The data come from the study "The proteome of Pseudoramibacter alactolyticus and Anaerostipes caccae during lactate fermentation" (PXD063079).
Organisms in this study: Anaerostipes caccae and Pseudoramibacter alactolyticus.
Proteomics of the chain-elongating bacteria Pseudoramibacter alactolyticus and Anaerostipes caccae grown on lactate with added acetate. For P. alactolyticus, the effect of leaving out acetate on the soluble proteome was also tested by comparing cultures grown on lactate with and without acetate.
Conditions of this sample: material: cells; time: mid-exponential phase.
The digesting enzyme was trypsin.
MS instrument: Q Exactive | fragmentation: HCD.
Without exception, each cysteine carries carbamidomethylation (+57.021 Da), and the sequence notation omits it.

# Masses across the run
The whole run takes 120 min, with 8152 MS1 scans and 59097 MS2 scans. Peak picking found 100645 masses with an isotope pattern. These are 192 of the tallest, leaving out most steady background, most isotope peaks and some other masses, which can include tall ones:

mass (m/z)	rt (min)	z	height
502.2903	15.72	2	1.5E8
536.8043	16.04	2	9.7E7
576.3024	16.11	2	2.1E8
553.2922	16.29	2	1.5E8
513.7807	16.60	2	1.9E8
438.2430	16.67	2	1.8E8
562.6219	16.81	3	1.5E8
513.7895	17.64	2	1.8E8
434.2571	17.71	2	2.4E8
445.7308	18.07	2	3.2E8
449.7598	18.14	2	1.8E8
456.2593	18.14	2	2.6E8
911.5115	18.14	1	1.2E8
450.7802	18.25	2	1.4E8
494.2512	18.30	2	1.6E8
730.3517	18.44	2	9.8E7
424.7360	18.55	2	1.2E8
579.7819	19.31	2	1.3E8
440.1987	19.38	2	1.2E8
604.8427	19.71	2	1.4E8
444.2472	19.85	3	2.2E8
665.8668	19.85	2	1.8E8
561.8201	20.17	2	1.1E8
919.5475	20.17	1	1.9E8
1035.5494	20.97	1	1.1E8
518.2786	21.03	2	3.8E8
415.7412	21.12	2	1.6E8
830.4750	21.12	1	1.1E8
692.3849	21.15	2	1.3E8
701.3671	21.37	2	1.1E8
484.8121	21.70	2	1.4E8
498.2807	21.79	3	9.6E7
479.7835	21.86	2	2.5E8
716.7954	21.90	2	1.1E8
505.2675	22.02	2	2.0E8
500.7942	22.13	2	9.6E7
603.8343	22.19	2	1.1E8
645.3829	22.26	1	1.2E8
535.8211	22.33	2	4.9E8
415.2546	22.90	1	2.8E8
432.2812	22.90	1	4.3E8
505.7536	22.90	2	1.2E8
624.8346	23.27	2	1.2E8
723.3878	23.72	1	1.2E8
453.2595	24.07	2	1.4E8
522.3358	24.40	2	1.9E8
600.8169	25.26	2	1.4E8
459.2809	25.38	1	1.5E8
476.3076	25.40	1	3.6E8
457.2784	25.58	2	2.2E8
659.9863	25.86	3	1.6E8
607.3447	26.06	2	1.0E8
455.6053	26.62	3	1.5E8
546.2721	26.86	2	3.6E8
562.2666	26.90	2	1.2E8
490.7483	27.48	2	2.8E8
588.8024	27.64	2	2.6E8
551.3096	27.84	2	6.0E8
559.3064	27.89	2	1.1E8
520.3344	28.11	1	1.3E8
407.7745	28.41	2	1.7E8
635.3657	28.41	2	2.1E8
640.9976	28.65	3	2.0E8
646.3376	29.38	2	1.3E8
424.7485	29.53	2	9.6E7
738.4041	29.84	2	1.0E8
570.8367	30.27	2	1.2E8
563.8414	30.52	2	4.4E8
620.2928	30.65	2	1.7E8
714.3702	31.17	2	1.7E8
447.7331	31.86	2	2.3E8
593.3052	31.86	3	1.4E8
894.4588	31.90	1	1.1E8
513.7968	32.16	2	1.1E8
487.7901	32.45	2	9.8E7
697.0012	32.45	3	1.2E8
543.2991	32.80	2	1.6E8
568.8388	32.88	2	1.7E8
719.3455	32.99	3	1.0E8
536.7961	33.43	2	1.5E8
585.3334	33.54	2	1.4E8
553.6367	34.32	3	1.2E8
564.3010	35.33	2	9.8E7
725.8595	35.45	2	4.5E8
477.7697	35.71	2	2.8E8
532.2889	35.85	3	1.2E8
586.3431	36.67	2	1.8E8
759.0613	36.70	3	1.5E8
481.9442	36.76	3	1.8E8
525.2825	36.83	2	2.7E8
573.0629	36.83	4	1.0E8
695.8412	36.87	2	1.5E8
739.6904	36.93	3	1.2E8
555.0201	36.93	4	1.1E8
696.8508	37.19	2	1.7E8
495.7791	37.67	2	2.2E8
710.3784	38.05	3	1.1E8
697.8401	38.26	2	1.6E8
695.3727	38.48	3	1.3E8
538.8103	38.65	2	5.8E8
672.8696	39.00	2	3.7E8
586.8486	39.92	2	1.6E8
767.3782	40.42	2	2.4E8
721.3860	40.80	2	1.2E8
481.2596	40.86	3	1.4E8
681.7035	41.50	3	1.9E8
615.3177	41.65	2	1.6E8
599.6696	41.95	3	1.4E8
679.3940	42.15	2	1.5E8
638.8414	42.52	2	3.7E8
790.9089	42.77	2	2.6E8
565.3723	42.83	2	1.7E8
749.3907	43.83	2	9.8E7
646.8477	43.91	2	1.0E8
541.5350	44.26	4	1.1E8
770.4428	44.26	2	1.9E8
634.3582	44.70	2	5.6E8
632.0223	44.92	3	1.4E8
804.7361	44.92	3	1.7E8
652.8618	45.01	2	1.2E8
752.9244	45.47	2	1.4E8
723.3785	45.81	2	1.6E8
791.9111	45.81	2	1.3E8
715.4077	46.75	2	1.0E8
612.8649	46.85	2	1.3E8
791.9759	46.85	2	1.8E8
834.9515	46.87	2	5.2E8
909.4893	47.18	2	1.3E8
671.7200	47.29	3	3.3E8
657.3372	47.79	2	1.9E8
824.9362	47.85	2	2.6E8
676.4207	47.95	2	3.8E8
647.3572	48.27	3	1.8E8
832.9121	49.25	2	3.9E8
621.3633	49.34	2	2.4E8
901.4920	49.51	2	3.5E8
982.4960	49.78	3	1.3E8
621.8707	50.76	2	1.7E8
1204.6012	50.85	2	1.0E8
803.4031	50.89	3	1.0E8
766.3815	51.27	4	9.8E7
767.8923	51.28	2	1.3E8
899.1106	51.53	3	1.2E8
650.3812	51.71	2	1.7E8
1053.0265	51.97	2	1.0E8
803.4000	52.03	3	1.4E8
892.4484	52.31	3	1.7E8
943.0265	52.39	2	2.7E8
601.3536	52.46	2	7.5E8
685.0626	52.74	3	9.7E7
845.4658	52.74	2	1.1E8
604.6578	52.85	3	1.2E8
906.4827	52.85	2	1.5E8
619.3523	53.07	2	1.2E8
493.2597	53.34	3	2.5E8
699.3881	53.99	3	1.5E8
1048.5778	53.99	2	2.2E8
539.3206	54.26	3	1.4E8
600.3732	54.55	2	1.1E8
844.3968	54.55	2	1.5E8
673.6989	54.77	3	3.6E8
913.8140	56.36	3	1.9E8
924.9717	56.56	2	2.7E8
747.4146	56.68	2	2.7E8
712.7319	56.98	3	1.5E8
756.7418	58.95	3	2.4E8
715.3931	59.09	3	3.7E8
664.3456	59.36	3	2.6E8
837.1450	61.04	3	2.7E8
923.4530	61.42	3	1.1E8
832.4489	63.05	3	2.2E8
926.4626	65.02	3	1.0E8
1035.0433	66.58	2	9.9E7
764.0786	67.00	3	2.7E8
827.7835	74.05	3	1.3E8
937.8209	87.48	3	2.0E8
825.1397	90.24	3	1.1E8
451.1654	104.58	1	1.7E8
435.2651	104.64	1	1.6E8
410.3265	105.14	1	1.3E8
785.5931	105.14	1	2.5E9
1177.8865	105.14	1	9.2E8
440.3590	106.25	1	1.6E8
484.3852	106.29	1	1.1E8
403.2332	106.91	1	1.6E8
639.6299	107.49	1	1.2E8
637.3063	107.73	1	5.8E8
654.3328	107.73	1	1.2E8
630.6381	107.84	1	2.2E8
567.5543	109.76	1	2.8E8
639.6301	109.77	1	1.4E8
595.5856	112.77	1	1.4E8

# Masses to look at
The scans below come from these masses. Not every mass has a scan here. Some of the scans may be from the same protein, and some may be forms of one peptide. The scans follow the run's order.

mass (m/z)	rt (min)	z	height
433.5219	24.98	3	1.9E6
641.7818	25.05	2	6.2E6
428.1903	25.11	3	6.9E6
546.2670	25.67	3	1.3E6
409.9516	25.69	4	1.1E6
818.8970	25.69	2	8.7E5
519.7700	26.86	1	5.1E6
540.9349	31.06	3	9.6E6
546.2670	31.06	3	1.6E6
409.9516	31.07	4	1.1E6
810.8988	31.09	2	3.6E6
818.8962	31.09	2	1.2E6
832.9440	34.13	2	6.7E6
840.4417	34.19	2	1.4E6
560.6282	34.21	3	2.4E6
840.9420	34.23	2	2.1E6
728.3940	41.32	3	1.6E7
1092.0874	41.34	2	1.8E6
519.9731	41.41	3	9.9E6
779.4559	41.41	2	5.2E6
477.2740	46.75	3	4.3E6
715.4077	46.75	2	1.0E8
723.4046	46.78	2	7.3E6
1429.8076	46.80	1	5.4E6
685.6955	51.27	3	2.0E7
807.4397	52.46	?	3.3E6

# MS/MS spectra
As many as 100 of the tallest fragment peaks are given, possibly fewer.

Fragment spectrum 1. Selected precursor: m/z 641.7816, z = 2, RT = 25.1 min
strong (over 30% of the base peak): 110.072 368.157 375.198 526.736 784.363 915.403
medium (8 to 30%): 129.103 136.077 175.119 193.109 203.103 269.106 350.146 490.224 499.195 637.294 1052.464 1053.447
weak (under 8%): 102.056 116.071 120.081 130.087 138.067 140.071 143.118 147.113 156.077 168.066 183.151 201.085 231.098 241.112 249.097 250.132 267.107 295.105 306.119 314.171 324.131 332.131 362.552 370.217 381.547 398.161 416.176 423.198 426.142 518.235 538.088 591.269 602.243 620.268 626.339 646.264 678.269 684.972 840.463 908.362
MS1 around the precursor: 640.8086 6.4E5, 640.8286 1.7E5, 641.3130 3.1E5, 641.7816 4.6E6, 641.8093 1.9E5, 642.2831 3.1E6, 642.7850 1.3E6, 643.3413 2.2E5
Annotation: y1 = 175.119, y3 = 375.198, y4 = 490.224, y5 = 637.294, y6 = 784.363, y7 = 915.403, y8 = 1052.464, y8++ = 526.736, b2 = 231.098, b3 = 368.157, b4 = 499.195, b5 = 646.264, b7 = 908.362, y5-NH3 = 620.268, b3-H2O = 350.146, a2 = 203.103, int(AE) = 201.085, int(HM-CO) = 241.112, int(EH-H2O) = 249.097, int(EH) = 267.107, int(HM) = 269.106, int(HMF) = 416.176, E immonium = 102.056, H immonium = 110.072, F immonium = 120.081
Proposed peptides:
* TEHMFFDAER	almost certain, 99%
Source protein: Pyruvate, phosphate dikinase (ppdK, B0MAG9, Anaerostipes caccae)

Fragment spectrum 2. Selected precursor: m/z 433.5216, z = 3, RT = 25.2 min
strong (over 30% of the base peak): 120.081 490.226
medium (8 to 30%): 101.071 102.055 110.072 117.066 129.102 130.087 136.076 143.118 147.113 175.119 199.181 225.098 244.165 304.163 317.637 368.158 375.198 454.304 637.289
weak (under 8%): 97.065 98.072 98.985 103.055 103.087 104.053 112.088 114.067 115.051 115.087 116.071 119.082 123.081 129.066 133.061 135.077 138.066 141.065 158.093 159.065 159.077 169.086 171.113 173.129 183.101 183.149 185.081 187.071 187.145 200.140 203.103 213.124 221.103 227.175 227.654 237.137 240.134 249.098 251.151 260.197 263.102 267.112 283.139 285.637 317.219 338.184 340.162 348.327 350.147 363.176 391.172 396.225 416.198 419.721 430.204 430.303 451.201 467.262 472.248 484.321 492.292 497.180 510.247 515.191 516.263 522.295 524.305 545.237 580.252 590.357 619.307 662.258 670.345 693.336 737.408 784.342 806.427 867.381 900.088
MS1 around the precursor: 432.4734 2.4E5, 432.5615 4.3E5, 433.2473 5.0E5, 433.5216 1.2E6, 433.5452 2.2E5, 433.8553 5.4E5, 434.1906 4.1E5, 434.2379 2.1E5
Relative to scan 1, this peptide measures about 15.99 Da heavier. Recurring here: scan 1's b3, y1, y3, y4 and y5. Moved by the same mass: that scan's b4 to 515.191, b5 to 662.258.
Annotation: y1 = 175.119, y2 = 304.163, y3 = 375.198, y4 = 490.226, y5 = 637.289, b3 = 368.158, b4 = 515.191, b5 = 662.258, y1-NH3 = 158.093, b3-H2O = 350.147, b4-H2O = 497.180, b4-H2O++ = 249.098, a2 = 203.103, a3 = 340.162, E immonium = 102.055, M immonium = 104.053, H immonium = 110.072, R-NH3 immonium = 112.088, F immonium = 120.081
Proposed peptides:
* TEHM(ox)FFDAER	almost certain, 99%
Source protein: Pyruvate, phosphate dikinase (ppdK, B0MAG9, Anaerostipes caccae)

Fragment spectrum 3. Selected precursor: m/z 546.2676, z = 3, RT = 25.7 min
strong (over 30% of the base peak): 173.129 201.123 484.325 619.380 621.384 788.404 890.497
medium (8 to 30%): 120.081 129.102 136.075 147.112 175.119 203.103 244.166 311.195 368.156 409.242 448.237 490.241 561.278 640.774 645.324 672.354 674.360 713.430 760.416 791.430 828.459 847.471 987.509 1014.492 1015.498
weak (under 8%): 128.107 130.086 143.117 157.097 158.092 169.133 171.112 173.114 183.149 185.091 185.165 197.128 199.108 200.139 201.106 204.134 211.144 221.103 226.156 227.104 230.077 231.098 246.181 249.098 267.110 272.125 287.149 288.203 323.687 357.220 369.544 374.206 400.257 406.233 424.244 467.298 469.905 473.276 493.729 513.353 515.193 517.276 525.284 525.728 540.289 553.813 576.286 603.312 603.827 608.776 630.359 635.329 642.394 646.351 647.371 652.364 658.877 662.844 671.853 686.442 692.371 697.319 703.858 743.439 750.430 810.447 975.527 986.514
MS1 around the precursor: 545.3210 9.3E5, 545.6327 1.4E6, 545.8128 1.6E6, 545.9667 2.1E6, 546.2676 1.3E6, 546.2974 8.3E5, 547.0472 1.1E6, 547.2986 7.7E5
Relative to scan 2, the neutral mass is about 338.24 Da heavier. Shared peaks include that scan's b3 and b4. Moved by the same mass: that scan's y1 to 513.353 (y4 here), y2 to 642.394 (y5 here), y3 to 713.430 (y6 here), y4 to 828.459 (y7 here), y5 to 975.527 (y8 here).
Annotation: y1 = 147.112, y2 = 244.166, y4 = 513.353, y5 = 642.394, y6 = 713.430, y6++ = 357.220, y7 = 828.459, y8 = 975.527, b2 = 231.098, b3 = 368.156, b4 = 515.193, b10++ = 640.774, b11++ = 697.319, y1-H2O = 129.102, y1-NH3 = 130.086, y2-H2O = 226.156, y7-H2O = 810.447, b4-H2O++ = 249.098, a2 = 203.103, F immonium = 120.081
Proposed peptides:
* TEHM(ox)FFDAERIPK	highly likely, 90%
Source protein: Pyruvate, phosphate dikinase (ppdK, B0MAG9, Anaerostipes caccae)

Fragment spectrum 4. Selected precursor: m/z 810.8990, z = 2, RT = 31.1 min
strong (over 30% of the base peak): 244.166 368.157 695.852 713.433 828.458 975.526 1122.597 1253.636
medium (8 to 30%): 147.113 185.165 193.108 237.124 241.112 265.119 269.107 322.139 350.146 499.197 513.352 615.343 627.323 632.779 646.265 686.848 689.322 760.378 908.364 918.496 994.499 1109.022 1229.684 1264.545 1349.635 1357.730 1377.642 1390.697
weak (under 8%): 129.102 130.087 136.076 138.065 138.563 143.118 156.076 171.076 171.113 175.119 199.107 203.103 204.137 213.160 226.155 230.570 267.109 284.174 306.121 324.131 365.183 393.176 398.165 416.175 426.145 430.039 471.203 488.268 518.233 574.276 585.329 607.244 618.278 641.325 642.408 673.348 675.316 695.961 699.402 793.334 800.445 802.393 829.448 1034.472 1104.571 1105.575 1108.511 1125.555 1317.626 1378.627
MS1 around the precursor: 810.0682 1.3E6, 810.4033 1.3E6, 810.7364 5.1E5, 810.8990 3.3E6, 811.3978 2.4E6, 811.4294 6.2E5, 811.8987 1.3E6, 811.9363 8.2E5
Relative to scan 3, this peptide measures about 16.00 Da lighter. The peaks in common include that scan's b3, y1, y2, y4, y6, y7 and y8. Moved by the same mass, divided by the ion's charge: scan 3's b4 to 499.197, b10++ to 632.779, b11++ to 689.322.
Annotation: y1 = 147.113, y2 = 244.166, y4 = 513.352, y6 = 713.433, y7 = 828.458, y8 = 975.526, y8++ = 488.268, y9 = 1122.597, y10 = 1253.636, y10++ = 627.323, y11 = 1390.697, y11++ = 695.852, y12++ = 760.378, b3 = 368.157, b4 = 499.197, b5 = 646.265, b6 = 793.334, b7 = 908.364, b10 = 1264.545, b10++ = 632.779, b11 = 1377.642, b11++ = 689.322, y1-H2O = 129.102, y1-NH3 = 130.087, y2-H2O = 226.155, y9-NH3 = 1105.575, y11-H2O++ = 686.848, b3-H2O = 350.146, a2 = 203.103, a4 = 471.203, a11 = 1349.635, prec-NH3++ = 802.393, int(HM-CO) = 241.112, int(EH) = 267.109, int(HM) = 269.107, int(HMF) = 416.175
Proposed peptides:
* TEHMFFDAERIPK	almost certain, 99%
Source protein: Pyruvate, phosphate dikinase (ppdK, B0MAG9, Anaerostipes caccae)

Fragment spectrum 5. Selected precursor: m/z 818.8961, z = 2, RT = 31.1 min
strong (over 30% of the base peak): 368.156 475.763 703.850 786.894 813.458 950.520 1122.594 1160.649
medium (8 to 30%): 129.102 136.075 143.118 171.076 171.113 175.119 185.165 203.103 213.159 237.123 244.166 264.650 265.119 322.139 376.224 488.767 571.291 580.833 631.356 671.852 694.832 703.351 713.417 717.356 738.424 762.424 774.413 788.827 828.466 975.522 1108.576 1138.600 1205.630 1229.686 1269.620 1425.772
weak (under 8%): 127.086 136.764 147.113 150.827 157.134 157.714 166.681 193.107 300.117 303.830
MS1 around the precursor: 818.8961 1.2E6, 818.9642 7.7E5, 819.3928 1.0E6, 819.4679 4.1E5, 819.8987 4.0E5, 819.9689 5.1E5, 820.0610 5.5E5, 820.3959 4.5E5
Same neutral mass as scan 3, at another charge, but 5 min later. The peaks in common include scan 3's b3, y1, y2, y7 and y8.
Annotation: y1 = 147.113, y2 = 244.166, y7 = 828.466, y8 = 975.522, y9 = 1122.594, y10 = 1269.620, y11++ = 703.850, b3 = 368.156, y1-H2O = 129.102, y10-CH4SO = 1205.630, y11-CH4SO++ = 671.852, y11-H2O++ = 694.832, a2 = 203.103, prec-CH4SO++ = 786.894
Proposed peptides:
* TEHM(ox)FFDAERIPK	almost certain, 99%
Source protein: Pyruvate, phosphate dikinase (ppdK, B0MAG9, Anaerostipes caccae)
Looks chimeric with: IVYTPLHGTGNLPVR, 2+, precursor 818.96. Ions: y1 = 175.119, b2 = 213.159, b3 = 376.224, y8 = 813.458, y9 = 950.520, y11 = 1160.649

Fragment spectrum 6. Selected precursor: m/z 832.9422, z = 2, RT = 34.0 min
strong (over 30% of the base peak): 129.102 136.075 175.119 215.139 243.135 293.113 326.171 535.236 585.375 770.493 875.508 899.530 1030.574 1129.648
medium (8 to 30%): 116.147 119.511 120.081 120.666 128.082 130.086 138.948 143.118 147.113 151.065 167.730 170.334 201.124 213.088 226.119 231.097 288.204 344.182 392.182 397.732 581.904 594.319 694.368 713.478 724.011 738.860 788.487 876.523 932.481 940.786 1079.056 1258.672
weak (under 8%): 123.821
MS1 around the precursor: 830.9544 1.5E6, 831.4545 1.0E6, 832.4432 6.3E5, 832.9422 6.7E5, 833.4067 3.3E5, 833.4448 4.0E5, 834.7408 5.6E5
Annotation: y1 = 175.119, y2 = 288.204, y5 = 585.375, y6 = 713.478, y7 = 770.493, y8 = 899.530, y9 = 1030.574, y10 = 1129.648, y11 = 1258.672, b2 = 243.135, b4 = 535.236, a2 = 215.139, int(VT) = 201.124, int(YE) = 293.113, int(YEV) = 392.182, Y immonium = 136.075
Proposed peptides:
* ELYEVMEGKPVTIR selected as M+1	almost certain, 99%
Source protein: Pyruvate, phosphate dikinase (ppdK, B0MAG9, Anaerostipes caccae)

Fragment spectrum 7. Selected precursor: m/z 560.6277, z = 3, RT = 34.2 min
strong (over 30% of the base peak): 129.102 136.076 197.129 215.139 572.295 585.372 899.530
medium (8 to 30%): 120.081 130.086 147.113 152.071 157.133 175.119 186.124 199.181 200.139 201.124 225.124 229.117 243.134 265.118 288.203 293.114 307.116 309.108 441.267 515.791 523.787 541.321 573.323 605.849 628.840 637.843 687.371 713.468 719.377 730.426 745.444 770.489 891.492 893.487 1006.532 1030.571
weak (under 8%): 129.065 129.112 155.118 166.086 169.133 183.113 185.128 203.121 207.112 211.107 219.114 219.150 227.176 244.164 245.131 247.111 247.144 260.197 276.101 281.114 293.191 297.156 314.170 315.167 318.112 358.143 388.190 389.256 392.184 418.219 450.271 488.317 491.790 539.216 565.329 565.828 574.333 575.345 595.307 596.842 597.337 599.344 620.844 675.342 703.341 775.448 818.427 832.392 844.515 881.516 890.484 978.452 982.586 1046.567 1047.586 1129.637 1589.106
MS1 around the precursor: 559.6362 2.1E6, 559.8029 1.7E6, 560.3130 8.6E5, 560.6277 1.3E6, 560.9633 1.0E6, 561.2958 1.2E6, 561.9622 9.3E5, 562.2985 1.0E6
Annotation: y1 = 175.119, y2 = 288.203, y4 = 488.317, y5 = 585.372, y5++ = 293.191, y6 = 713.468, y7 = 770.489, y8 = 899.530, y8++ = 450.271, y9 = 1046.567, y9++ = 523.787, y10++ = 573.323, y11++ = 637.843, y12++ = 719.377, b2 = 243.134, y3-H2O++ = 186.124, y8-H2O = 881.516, y8-H2O++ = 441.267, y9-CH4SO++ = 491.790, y10-CH4SO++ = 541.321, y11-H2O++ = 628.840, y12-CH4SO++ = 687.371, b2-H2O = 225.124, b3-H2O = 388.190, a2 = 215.139, int(PV-CO) = 169.133, int(VT-H2O) = 183.113, int(PV) = 197.129, int(VT) = 201.124, int(EV-H2O) = 211.107, int(VM(ox)-CO) = 219.114, int(EV) = 229.117, int(VM(ox)) = 247.111, int(YE-CO) = 265.118, int(YE) = 293.114, int(EGK-H2O) = 297.156, int(EGK) = 315.167, int(YEV) = 392.184, int(YEVM(ox)) = 539.216, Y immonium = 136.076
Proposed peptides:
* ELYEVM(ox)EGKPVTIR	almost certain, 99%
Source protein: Pyruvate, phosphate dikinase (ppdK, B0MAG9, Anaerostipes caccae)

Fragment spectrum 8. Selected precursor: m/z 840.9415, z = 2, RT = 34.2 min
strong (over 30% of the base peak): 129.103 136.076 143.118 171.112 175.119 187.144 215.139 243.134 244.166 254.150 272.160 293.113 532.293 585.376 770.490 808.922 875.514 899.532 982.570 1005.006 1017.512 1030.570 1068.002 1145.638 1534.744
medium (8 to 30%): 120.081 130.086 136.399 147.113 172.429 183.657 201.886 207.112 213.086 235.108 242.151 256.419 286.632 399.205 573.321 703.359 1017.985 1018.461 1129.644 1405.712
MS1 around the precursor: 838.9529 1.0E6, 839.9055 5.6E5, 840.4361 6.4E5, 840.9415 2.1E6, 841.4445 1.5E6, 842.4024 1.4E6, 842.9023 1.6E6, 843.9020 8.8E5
Annotation: y1 = 175.119, y5 = 585.376, y7 = 770.490, y8 = 899.532, y10 = 1145.638, y10++ = 573.321, b2 = 243.134, y9-CH4SO = 982.570, a2 = 215.139, Y immonium = 136.076
Proposed peptides:
* ELYEVM(ox)EGKPVTIR selected as M+1	highly likely, 90%
Source protein: Pyruvate, phosphate dikinase (ppdK, B0MAG9, Anaerostipes caccae)

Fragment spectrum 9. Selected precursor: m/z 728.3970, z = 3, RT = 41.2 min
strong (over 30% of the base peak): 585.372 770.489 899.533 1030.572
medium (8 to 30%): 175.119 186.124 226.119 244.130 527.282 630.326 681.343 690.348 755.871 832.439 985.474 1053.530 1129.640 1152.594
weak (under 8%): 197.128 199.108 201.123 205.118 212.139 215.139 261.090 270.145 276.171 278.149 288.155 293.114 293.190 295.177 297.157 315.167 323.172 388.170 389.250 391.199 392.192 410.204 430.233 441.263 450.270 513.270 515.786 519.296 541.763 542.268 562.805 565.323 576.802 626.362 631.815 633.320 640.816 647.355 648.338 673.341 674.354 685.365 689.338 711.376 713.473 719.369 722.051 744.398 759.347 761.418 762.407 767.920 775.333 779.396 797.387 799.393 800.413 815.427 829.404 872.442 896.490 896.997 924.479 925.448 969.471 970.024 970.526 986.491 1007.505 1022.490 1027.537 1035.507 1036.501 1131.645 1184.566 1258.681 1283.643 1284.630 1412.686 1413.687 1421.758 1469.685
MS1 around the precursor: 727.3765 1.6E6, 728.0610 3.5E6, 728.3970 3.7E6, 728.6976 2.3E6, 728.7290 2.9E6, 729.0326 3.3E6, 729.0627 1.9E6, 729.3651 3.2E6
Annotation: y1 = 175.119, y3 = 389.250, y5 = 585.372, y5++ = 293.190, y6 = 713.473, y7 = 770.489, y8 = 899.533, y8++ = 450.270, y9 = 1030.572, y9++ = 515.786, y10 = 1129.640, y10++ = 565.323, y11 = 1258.681, y12 = 1421.758, y12++ = 711.376, y13++ = 767.920, y14++ = 832.439, y15++ = 896.490, y16++ = 970.024, y17++ = 1027.537, y17+++ = 685.365, b2 = 244.130, b3 = 391.199, b4 = 519.296, b5 = 648.338, b6 = 761.418, b7 = 924.479, b8 = 1053.530, b9 = 1152.594, b9++ = 576.802, b10 = 1283.643, b11 = 1412.686, b12 = 1469.685, b13++ = 799.393, y3-H2O++ = 186.124, y8-H2O++ = 441.263, b2-H2O = 226.119, b5-H2O = 630.326, b6-NH3 = 744.398, b8-H2O = 1035.507, b8-NH3 = 1036.501, b10-H2O++ = 633.320, prec-H2O+++ = 722.051, int(PV) = 197.128, int(VT) = 201.123, int(TI) = 215.139, int(ME) = 261.090, int(FK) = 276.171, int(YE) = 293.114, int(EGK-H2O) = 297.157, int(EGK) = 315.167, y15++ iso1 = 896.997, y16++ iso1 = 970.526, b11 iso1 = 1413.687
Proposed peptides:
* KDFKELYEVMEGKPVTIR selected as M+1	almost certain, 99%
Source protein: Pyruvate, phosphate dikinase (ppdK, B0MAG9, Anaerostipes caccae)

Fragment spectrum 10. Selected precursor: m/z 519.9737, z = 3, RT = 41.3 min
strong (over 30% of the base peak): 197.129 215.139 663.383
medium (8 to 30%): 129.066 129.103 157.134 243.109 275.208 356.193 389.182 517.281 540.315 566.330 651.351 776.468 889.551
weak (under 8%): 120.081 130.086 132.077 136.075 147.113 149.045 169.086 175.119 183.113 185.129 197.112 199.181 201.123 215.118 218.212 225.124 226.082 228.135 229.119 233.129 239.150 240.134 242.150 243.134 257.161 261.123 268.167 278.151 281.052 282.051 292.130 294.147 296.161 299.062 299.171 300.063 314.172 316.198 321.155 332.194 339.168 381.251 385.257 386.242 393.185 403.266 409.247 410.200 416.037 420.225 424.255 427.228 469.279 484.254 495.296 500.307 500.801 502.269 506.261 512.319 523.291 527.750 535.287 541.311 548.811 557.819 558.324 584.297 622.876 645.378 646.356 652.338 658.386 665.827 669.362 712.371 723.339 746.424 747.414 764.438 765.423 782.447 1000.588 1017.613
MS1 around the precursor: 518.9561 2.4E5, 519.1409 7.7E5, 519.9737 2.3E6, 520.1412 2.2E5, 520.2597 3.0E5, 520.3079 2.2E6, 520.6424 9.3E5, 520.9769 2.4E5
Annotation: y1 = 147.113, y2 = 275.208, y3 = 403.266, y4 = 566.330, y5 = 663.383, y5++ = 332.194, y6 = 776.468, y7 = 889.551, y8 = 1017.613, y10++ = 622.876, y11++ = 658.386, b2 = 243.134, b3 = 314.172, b6 = 669.362, b7 = 782.447, y1-H2O = 129.103, y1-NH3 = 130.086, y3-H2O = 385.257, y3-NH3 = 386.242, y5-NH3 = 646.356, y8-NH3 = 1000.588, y8-NH3++ = 500.801, y9-NH3++ = 557.819, b2-H2O = 225.124, b3-H2O = 296.161, b4-H2O = 409.247, b5-H2O = 523.291, b6-H2O = 651.351, b7-H2O = 764.438, b7-NH3 = 765.423, a2 = 215.139, int(IA-CO) = 157.134, int(IA) = 185.129, int(LN) = 228.135, int(PY-CO) = 233.129, int(QL) = 242.150, int(NQ) = 243.109, int(QK) = 257.161, int(PY) = 261.123, int(YQ) = 292.130, int(ALN) = 299.171, int(LNQ) = 356.193, int(PYQ) = 389.182, int(YQK) = 420.225, int(ALNQ) = 427.228, int(LNQL) = 469.279, int(IPYQ) = 502.269, int(PYQK) = 517.281, Y immonium = 136.075
Proposed peptides:
* EIALNQLIPYQKK	almost certain, 99%
Source protein: Pyruvate, phosphate dikinase (ppdK, B0MAG9, Anaerostipes caccae)

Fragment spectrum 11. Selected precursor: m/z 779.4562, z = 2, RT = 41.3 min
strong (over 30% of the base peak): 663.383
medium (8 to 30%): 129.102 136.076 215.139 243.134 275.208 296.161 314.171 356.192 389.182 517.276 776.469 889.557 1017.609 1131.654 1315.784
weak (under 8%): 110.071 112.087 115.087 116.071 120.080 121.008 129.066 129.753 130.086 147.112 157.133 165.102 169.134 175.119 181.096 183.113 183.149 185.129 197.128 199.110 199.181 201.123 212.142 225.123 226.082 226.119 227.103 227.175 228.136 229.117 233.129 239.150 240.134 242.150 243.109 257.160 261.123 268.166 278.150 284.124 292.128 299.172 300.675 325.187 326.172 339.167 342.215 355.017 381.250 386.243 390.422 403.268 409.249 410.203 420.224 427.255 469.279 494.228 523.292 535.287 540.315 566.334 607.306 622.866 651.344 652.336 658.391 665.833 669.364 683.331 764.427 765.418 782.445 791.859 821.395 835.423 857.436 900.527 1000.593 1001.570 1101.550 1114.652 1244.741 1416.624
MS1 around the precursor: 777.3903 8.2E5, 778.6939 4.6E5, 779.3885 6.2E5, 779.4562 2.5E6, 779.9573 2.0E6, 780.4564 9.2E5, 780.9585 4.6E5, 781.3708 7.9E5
Same neutral mass as scan 10, in a different charge state and at about the same time. Recurring here: scan 10's y3, y4, y5, y6, y7, y8, y10++ and y11++.
Annotation: y1 = 147.112, y2 = 275.208, y3 = 403.268, y4 = 566.334, y5 = 663.383, y6 = 776.469, y7 = 889.557, y8 = 1017.609, y9 = 1131.654, y10 = 1244.741, y10++ = 622.866, y11 = 1315.784, y11++ = 658.391, b2 = 243.134, b3 = 314.171, b4 = 427.255, b6 = 669.364, b7 = 782.445, y1-H2O = 129.102, y1-NH3 = 130.086, y3-NH3 = 386.243, y8-NH3 = 1000.593, b2-H2O = 225.123, b3-H2O = 296.161, b4-H2O = 409.249, b5-H2O = 523.292, b6-H2O = 651.344, b6-NH3 = 652.336, b7-H2O = 764.427, b7-NH3 = 765.418, a2 = 215.139, int(IA-CO) = 157.133, int(IA) = 185.129, int(LI-CO) = 199.181, int(LI) = 227.175, int(LN) = 228.136, int(PY-CO) = 233.129, int(QL) = 242.150, int(NQ) = 243.109, int(QK) = 257.160, int(PY) = 261.123, int(YQ) = 292.128, int(ALN) = 299.172, int(LNQ) = 356.192, int(PYQ) = 389.182, int(YQK) = 420.224, int(LNQL) = 469.279, int(PYQK) = 517.276, Y immonium = 136.076
Proposed peptides:
* EIALNQLIPYQKK	almost certain, 99%
Source protein: Pyruvate, phosphate dikinase (ppdK, B0MAG9, Anaerostipes caccae)

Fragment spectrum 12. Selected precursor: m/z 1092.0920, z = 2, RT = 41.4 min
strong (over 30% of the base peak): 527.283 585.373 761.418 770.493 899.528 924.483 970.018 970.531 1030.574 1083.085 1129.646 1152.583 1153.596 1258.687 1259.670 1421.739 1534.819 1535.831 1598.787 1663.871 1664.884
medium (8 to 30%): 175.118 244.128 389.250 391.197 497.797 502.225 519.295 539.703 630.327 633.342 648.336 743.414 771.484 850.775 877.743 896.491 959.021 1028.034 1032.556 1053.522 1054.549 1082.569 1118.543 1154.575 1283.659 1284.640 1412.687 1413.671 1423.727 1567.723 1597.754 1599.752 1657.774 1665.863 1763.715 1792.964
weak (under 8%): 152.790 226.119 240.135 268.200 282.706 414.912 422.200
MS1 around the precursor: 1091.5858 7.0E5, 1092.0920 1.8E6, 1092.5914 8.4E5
Annotation: y1 = 175.118, y3 = 389.250, y5 = 585.373, y7 = 770.493, y8 = 899.528, y9 = 1030.574, y10 = 1129.646, y11 = 1258.687, y12 = 1421.739, y13 = 1534.819, y14 = 1663.871, y15++ = 896.491, y16++ = 970.018, b2 = 244.128, b3 = 391.197, b4 = 519.295, b5 = 648.336, b6 = 761.418, b7 = 924.483, b8 = 1053.522, b9 = 1152.583, b10 = 1283.659, b11 = 1412.687, b2-H2O = 226.119, b5-H2O = 630.327, b6-H2O = 743.414, prec-H2O++ = 1082.569, prec-NH3++ = 1083.085, b9 iso1 = 1153.596, y13 iso1 = 1535.831, y14 iso1 = 1664.884
Proposed peptides:
* KDFKELYEVMEGKPVTIR selected as M+1	almost certain, 99%
Source protein: Pyruvate, phosphate dikinase (ppdK, B0MAG9, Anaerostipes caccae)

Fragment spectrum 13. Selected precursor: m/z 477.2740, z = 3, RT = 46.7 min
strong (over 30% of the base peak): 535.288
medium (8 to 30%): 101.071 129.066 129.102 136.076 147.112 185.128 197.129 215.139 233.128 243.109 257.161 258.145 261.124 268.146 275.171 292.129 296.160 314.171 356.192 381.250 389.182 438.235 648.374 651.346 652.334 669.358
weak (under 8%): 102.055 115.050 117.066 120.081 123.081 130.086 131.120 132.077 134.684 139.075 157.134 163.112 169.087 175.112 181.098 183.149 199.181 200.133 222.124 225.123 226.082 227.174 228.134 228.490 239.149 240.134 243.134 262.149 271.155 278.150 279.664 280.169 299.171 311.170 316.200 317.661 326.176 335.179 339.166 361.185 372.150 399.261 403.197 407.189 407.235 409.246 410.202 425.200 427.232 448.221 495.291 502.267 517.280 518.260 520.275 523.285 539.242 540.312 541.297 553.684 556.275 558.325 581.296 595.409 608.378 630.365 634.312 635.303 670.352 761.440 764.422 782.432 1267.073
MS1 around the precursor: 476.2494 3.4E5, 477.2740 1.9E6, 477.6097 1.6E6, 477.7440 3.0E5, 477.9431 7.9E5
Against scan 11, the neutral mass is about 128.10 Da lighter. Recurring here: that scan's b2, b3, b6, b7 and y1. Moved by the same mass: that scan's y3 to 275.171 (y2 here), y4 to 438.235 (y3 here), y5 to 535.288 (y4 here), y6 to 648.374 (y5 here).
Annotation: y1 = 147.112, y2 = 275.171, y3 = 438.235, y4 = 535.288, y4++ = 268.146, y5 = 648.374, b2 = 243.134, b3 = 314.171, b5 = 541.297, b6 = 669.358, b7 = 782.432, y1-H2O = 129.102, y1-NH3 = 130.086, y2-H2O = 257.161, y2-NH3 = 258.145, y4-H2O = 517.280, y4-NH3 = 518.260, b2-H2O = 225.123, b3-H2O = 296.160, b4-H2O = 409.246, b5-H2O = 523.285, b6-H2O = 651.346, b6-NH3 = 652.334, b7-H2O = 764.422, a1 = 102.055, a2 = 215.139, int(IA-CO) = 157.134, int(IA) = 185.128, int(LI-CO) = 199.181, int(LI) = 227.174, int(LN) = 228.134, int(PY-CO) = 233.128, int(NQ) = 243.109, int(PY) = 261.124, int(YQ) = 292.129, int(ALN) = 299.171, int(LNQ) = 356.192, int(PYQ) = 389.182, int(ALNQ) = 427.232, int(IPYQ) = 502.267, Q immonium = 101.071, Y immonium = 136.076
Proposed peptides:
* EIALNQLIPYQK	almost certain, 99%
Source protein: Pyruvate, phosphate dikinase (ppdK, B0MAG9, Anaerostipes caccae)

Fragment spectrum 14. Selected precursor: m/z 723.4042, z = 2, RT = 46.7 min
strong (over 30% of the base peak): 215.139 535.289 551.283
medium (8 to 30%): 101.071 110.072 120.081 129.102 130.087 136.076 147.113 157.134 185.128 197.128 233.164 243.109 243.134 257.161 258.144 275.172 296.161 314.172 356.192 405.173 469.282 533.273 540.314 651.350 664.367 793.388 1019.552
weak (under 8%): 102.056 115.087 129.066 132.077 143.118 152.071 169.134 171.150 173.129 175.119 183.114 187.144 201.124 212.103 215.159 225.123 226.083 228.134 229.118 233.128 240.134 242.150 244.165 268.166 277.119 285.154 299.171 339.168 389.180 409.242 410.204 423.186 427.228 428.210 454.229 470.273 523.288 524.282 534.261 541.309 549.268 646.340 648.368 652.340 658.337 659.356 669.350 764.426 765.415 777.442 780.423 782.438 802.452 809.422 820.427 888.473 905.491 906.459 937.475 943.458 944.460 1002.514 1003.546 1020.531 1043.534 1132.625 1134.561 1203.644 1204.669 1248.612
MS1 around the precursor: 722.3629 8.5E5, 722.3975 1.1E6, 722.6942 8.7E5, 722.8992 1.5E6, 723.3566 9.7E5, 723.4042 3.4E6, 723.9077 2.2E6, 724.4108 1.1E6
Compared with scan 13, the neutral mass is about 15.99 Da heavier. Shared peaks include that scan's b2, b3, b6, b7, y1 and y2. Shifted by that mass: scan 13's y4 to 551.283, y5 to 664.367.
Annotation: y1 = 147.113, y2 = 275.172, y4 = 551.283, y5 = 664.367, y6 = 777.442, y8 = 1019.552, y9 = 1132.625, b2 = 243.134, b3 = 314.172, b6 = 669.350, b7 = 782.438, y1-H2O = 129.102, y1-NH3 = 130.087, y2-H2O = 257.161, y2-NH3 = 258.144, y4-H2O = 533.273, y4-NH3 = 534.261, y7-NH3 = 888.473, y8-NH3 = 1002.514, b2-H2O = 225.123, b3-H2O = 296.161, b4-H2O = 409.242, b5-H2O = 523.288, b6-H2O = 651.350, b6-NH3 = 652.340, b7-H2O = 764.426, b7-NH3 = 765.415, a1 = 102.056, a2 = 215.139, int(IA-CO) = 157.134, int(IA) = 185.128, int(LN) = 228.134, int(QL) = 242.150, int(NQ) = 243.109, int(P(ox)Y) = 277.119, int(ALN) = 299.171, int(LNQ) = 356.192, int(ALNQ) = 427.228, Q immonium = 101.071, Y immonium = 136.076
Proposed peptides:
* EIALNQLIP(ox)YQK	about even, 50%
Source protein: Pyruvate, phosphate dikinase (ppdK, B0MAG9, Anaerostipes caccae), if the peptide is right

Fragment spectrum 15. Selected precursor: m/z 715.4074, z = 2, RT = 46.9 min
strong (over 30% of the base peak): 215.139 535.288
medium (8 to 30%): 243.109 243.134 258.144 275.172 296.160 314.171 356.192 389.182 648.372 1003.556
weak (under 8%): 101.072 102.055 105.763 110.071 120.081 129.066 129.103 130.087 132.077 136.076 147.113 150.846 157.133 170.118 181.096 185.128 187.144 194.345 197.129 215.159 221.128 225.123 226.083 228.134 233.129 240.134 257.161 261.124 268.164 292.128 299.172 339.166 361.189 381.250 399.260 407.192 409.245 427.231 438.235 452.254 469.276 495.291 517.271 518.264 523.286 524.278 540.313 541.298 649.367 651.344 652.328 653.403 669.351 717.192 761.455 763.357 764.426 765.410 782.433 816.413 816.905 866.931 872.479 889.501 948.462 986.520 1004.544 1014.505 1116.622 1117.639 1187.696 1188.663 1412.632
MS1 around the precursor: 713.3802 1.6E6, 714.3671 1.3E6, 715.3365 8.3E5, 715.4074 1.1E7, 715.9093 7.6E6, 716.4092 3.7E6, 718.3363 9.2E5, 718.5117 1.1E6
Same neutral mass as scan 13, in a different charge state and at about the same time. Recurring here: that scan's b5, b6, b7, y1, y2, y3, y4 and y5.
Annotation: y1 = 147.113, y2 = 275.172, y3 = 438.235, y4 = 535.288, y5 = 648.372, y6 = 761.455, y8 = 1003.556, b2 = 243.134, b3 = 314.171, b5 = 541.298, b6 = 669.351, b7 = 782.433, y1-H2O = 129.103, y1-NH3 = 130.087, y2-H2O = 257.161, y2-NH3 = 258.144, y4-NH3 = 518.264, y7-NH3 = 872.479, b2-H2O = 225.123, b3-H2O = 296.160, b4-H2O = 409.245, b5-H2O = 523.286, b6-H2O = 651.344, b6-NH3 = 652.328, b7-H2O = 764.426, b7-NH3 = 765.410, a1 = 102.055, a2 = 215.139, int(IA-CO) = 157.133, int(IA) = 185.128, int(LN) = 228.134, int(PY-CO) = 233.129, int(NQ) = 243.109, int(PY) = 261.124, int(YQ) = 292.128, int(ALN) = 299.172, int(LNQ) = 356.192, int(PYQ) = 389.182, int(ALNQ) = 427.231, int(LNQL) = 469.276, Q immonium = 101.072, Y immonium = 136.076
Proposed peptides:
* EIALNQLIPYQK	almost certain, 99%
Source protein: Pyruvate, phosphate dikinase (ppdK, B0MAG9, Anaerostipes caccae)

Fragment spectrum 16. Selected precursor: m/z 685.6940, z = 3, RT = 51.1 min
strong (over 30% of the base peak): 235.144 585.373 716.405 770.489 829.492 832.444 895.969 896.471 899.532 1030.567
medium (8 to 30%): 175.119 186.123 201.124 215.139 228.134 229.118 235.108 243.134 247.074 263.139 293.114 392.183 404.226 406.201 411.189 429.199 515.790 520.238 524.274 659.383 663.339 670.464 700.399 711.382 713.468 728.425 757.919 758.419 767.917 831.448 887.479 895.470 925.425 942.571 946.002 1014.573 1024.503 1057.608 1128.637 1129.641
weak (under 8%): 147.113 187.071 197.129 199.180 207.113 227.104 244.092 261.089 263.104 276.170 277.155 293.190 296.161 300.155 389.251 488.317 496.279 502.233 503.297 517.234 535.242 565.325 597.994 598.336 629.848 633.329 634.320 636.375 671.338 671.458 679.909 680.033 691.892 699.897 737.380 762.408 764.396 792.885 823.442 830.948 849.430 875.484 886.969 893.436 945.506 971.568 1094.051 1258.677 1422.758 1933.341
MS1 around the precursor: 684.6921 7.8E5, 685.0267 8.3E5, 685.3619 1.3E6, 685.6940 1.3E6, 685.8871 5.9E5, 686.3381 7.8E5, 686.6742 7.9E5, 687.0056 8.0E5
Annotation: y1 = 175.119, y3 = 389.251, y4 = 488.317, y5 = 585.373, y5++ = 293.190, y6 = 713.468, y7 = 770.489, y8 = 899.532, y9 = 1030.567, y9++ = 515.790, y10 = 1129.641, y10++ = 565.325, y11 = 1258.677, y11++ = 629.848, y12++ = 711.382, y13++ = 767.917, y14++ = 832.444, y15++ = 896.471, y15+++ = 597.994, b2 = 263.104, b4 = 520.238, b5 = 633.329, b7 = 925.425, b8 = 1024.503, y3-H2O++ = 186.123, y14-H2O++ = 823.442, y15-H2O++ = 887.479, b4-H2O = 502.233, a2 = 235.108, int(EG) = 187.071, int(PV) = 197.129, int(VT) = 201.124, int(TI) = 215.139, int(EV) = 229.118, int(EL) = 243.134, int(ME) = 261.089, int(FK) = 276.170, int(LY) = 277.155, int(YE) = 293.114, int(YEV) = 392.183, int(ELY) = 406.201, int(ELYE) = 535.242
Proposed peptides:
* DFKELYEVMEGKPVTIR selected as M+1	almost certain, 99%
Source protein: Pyruvate, phosphate dikinase (ppdK, B0MAG9, Anaerostipes caccae)

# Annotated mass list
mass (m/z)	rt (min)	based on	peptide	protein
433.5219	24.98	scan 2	TEHM(ox)FFDAER	ppdK
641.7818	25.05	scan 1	TEHMFFDAER	ppdK
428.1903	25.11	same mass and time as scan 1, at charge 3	TEHMFFDAER	ppdK
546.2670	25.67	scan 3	TEHM(ox)FFDAERIPK	ppdK
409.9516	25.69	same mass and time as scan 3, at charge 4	TEHM(ox)FFDAERIPK	ppdK
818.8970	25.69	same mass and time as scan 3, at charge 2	TEHM(ox)FFDAERIPK	ppdK
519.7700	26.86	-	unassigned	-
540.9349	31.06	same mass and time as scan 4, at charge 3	TEHMFFDAERIPK	ppdK
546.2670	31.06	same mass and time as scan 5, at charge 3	TEHM(ox)FFDAERIPK	ppdK
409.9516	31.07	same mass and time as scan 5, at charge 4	TEHM(ox)FFDAERIPK	ppdK
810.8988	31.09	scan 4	TEHMFFDAERIPK	ppdK
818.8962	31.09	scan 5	TEHM(ox)FFDAERIPK	ppdK
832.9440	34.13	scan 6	ELYEVMEGKPVTIR selected as M+1	ppdK
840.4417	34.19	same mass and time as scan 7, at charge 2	ELYEVM(ox)EGKPVTIR	ppdK
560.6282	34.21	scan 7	ELYEVM(ox)EGKPVTIR	ppdK
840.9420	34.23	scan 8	ELYEVM(ox)EGKPVTIR selected as M+1	ppdK
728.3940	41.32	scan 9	KDFKELYEVMEGKPVTIR selected as M+1	ppdK
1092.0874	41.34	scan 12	KDFKELYEVMEGKPVTIR selected as M+1	ppdK
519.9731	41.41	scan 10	EIALNQLIPYQKK	ppdK
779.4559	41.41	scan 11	EIALNQLIPYQKK	ppdK
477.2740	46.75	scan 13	EIALNQLIPYQK	ppdK
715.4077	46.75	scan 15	EIALNQLIPYQK	ppdK
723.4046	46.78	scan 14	EIALNQLIP(ox)YQK (uncertain)	ppdK, if the peptide is right
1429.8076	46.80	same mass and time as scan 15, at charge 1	EIALNQLIPYQK	ppdK
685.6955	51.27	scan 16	DFKELYEVMEGKPVTIR selected as M+1	ppdK
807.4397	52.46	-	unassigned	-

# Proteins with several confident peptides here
- Scans 1, 2, 3, 4, 5, 6, 7, 8, 9, 10, 11, 12, 13, 15 and 16: 7 peptides of Pyruvate, phosphate dikinase (ppdK, B0MAG9, Anaerostipes caccae). These scans cover residues 562-574 and 588-617 of its 874 residues. Scan 14 may belong here too.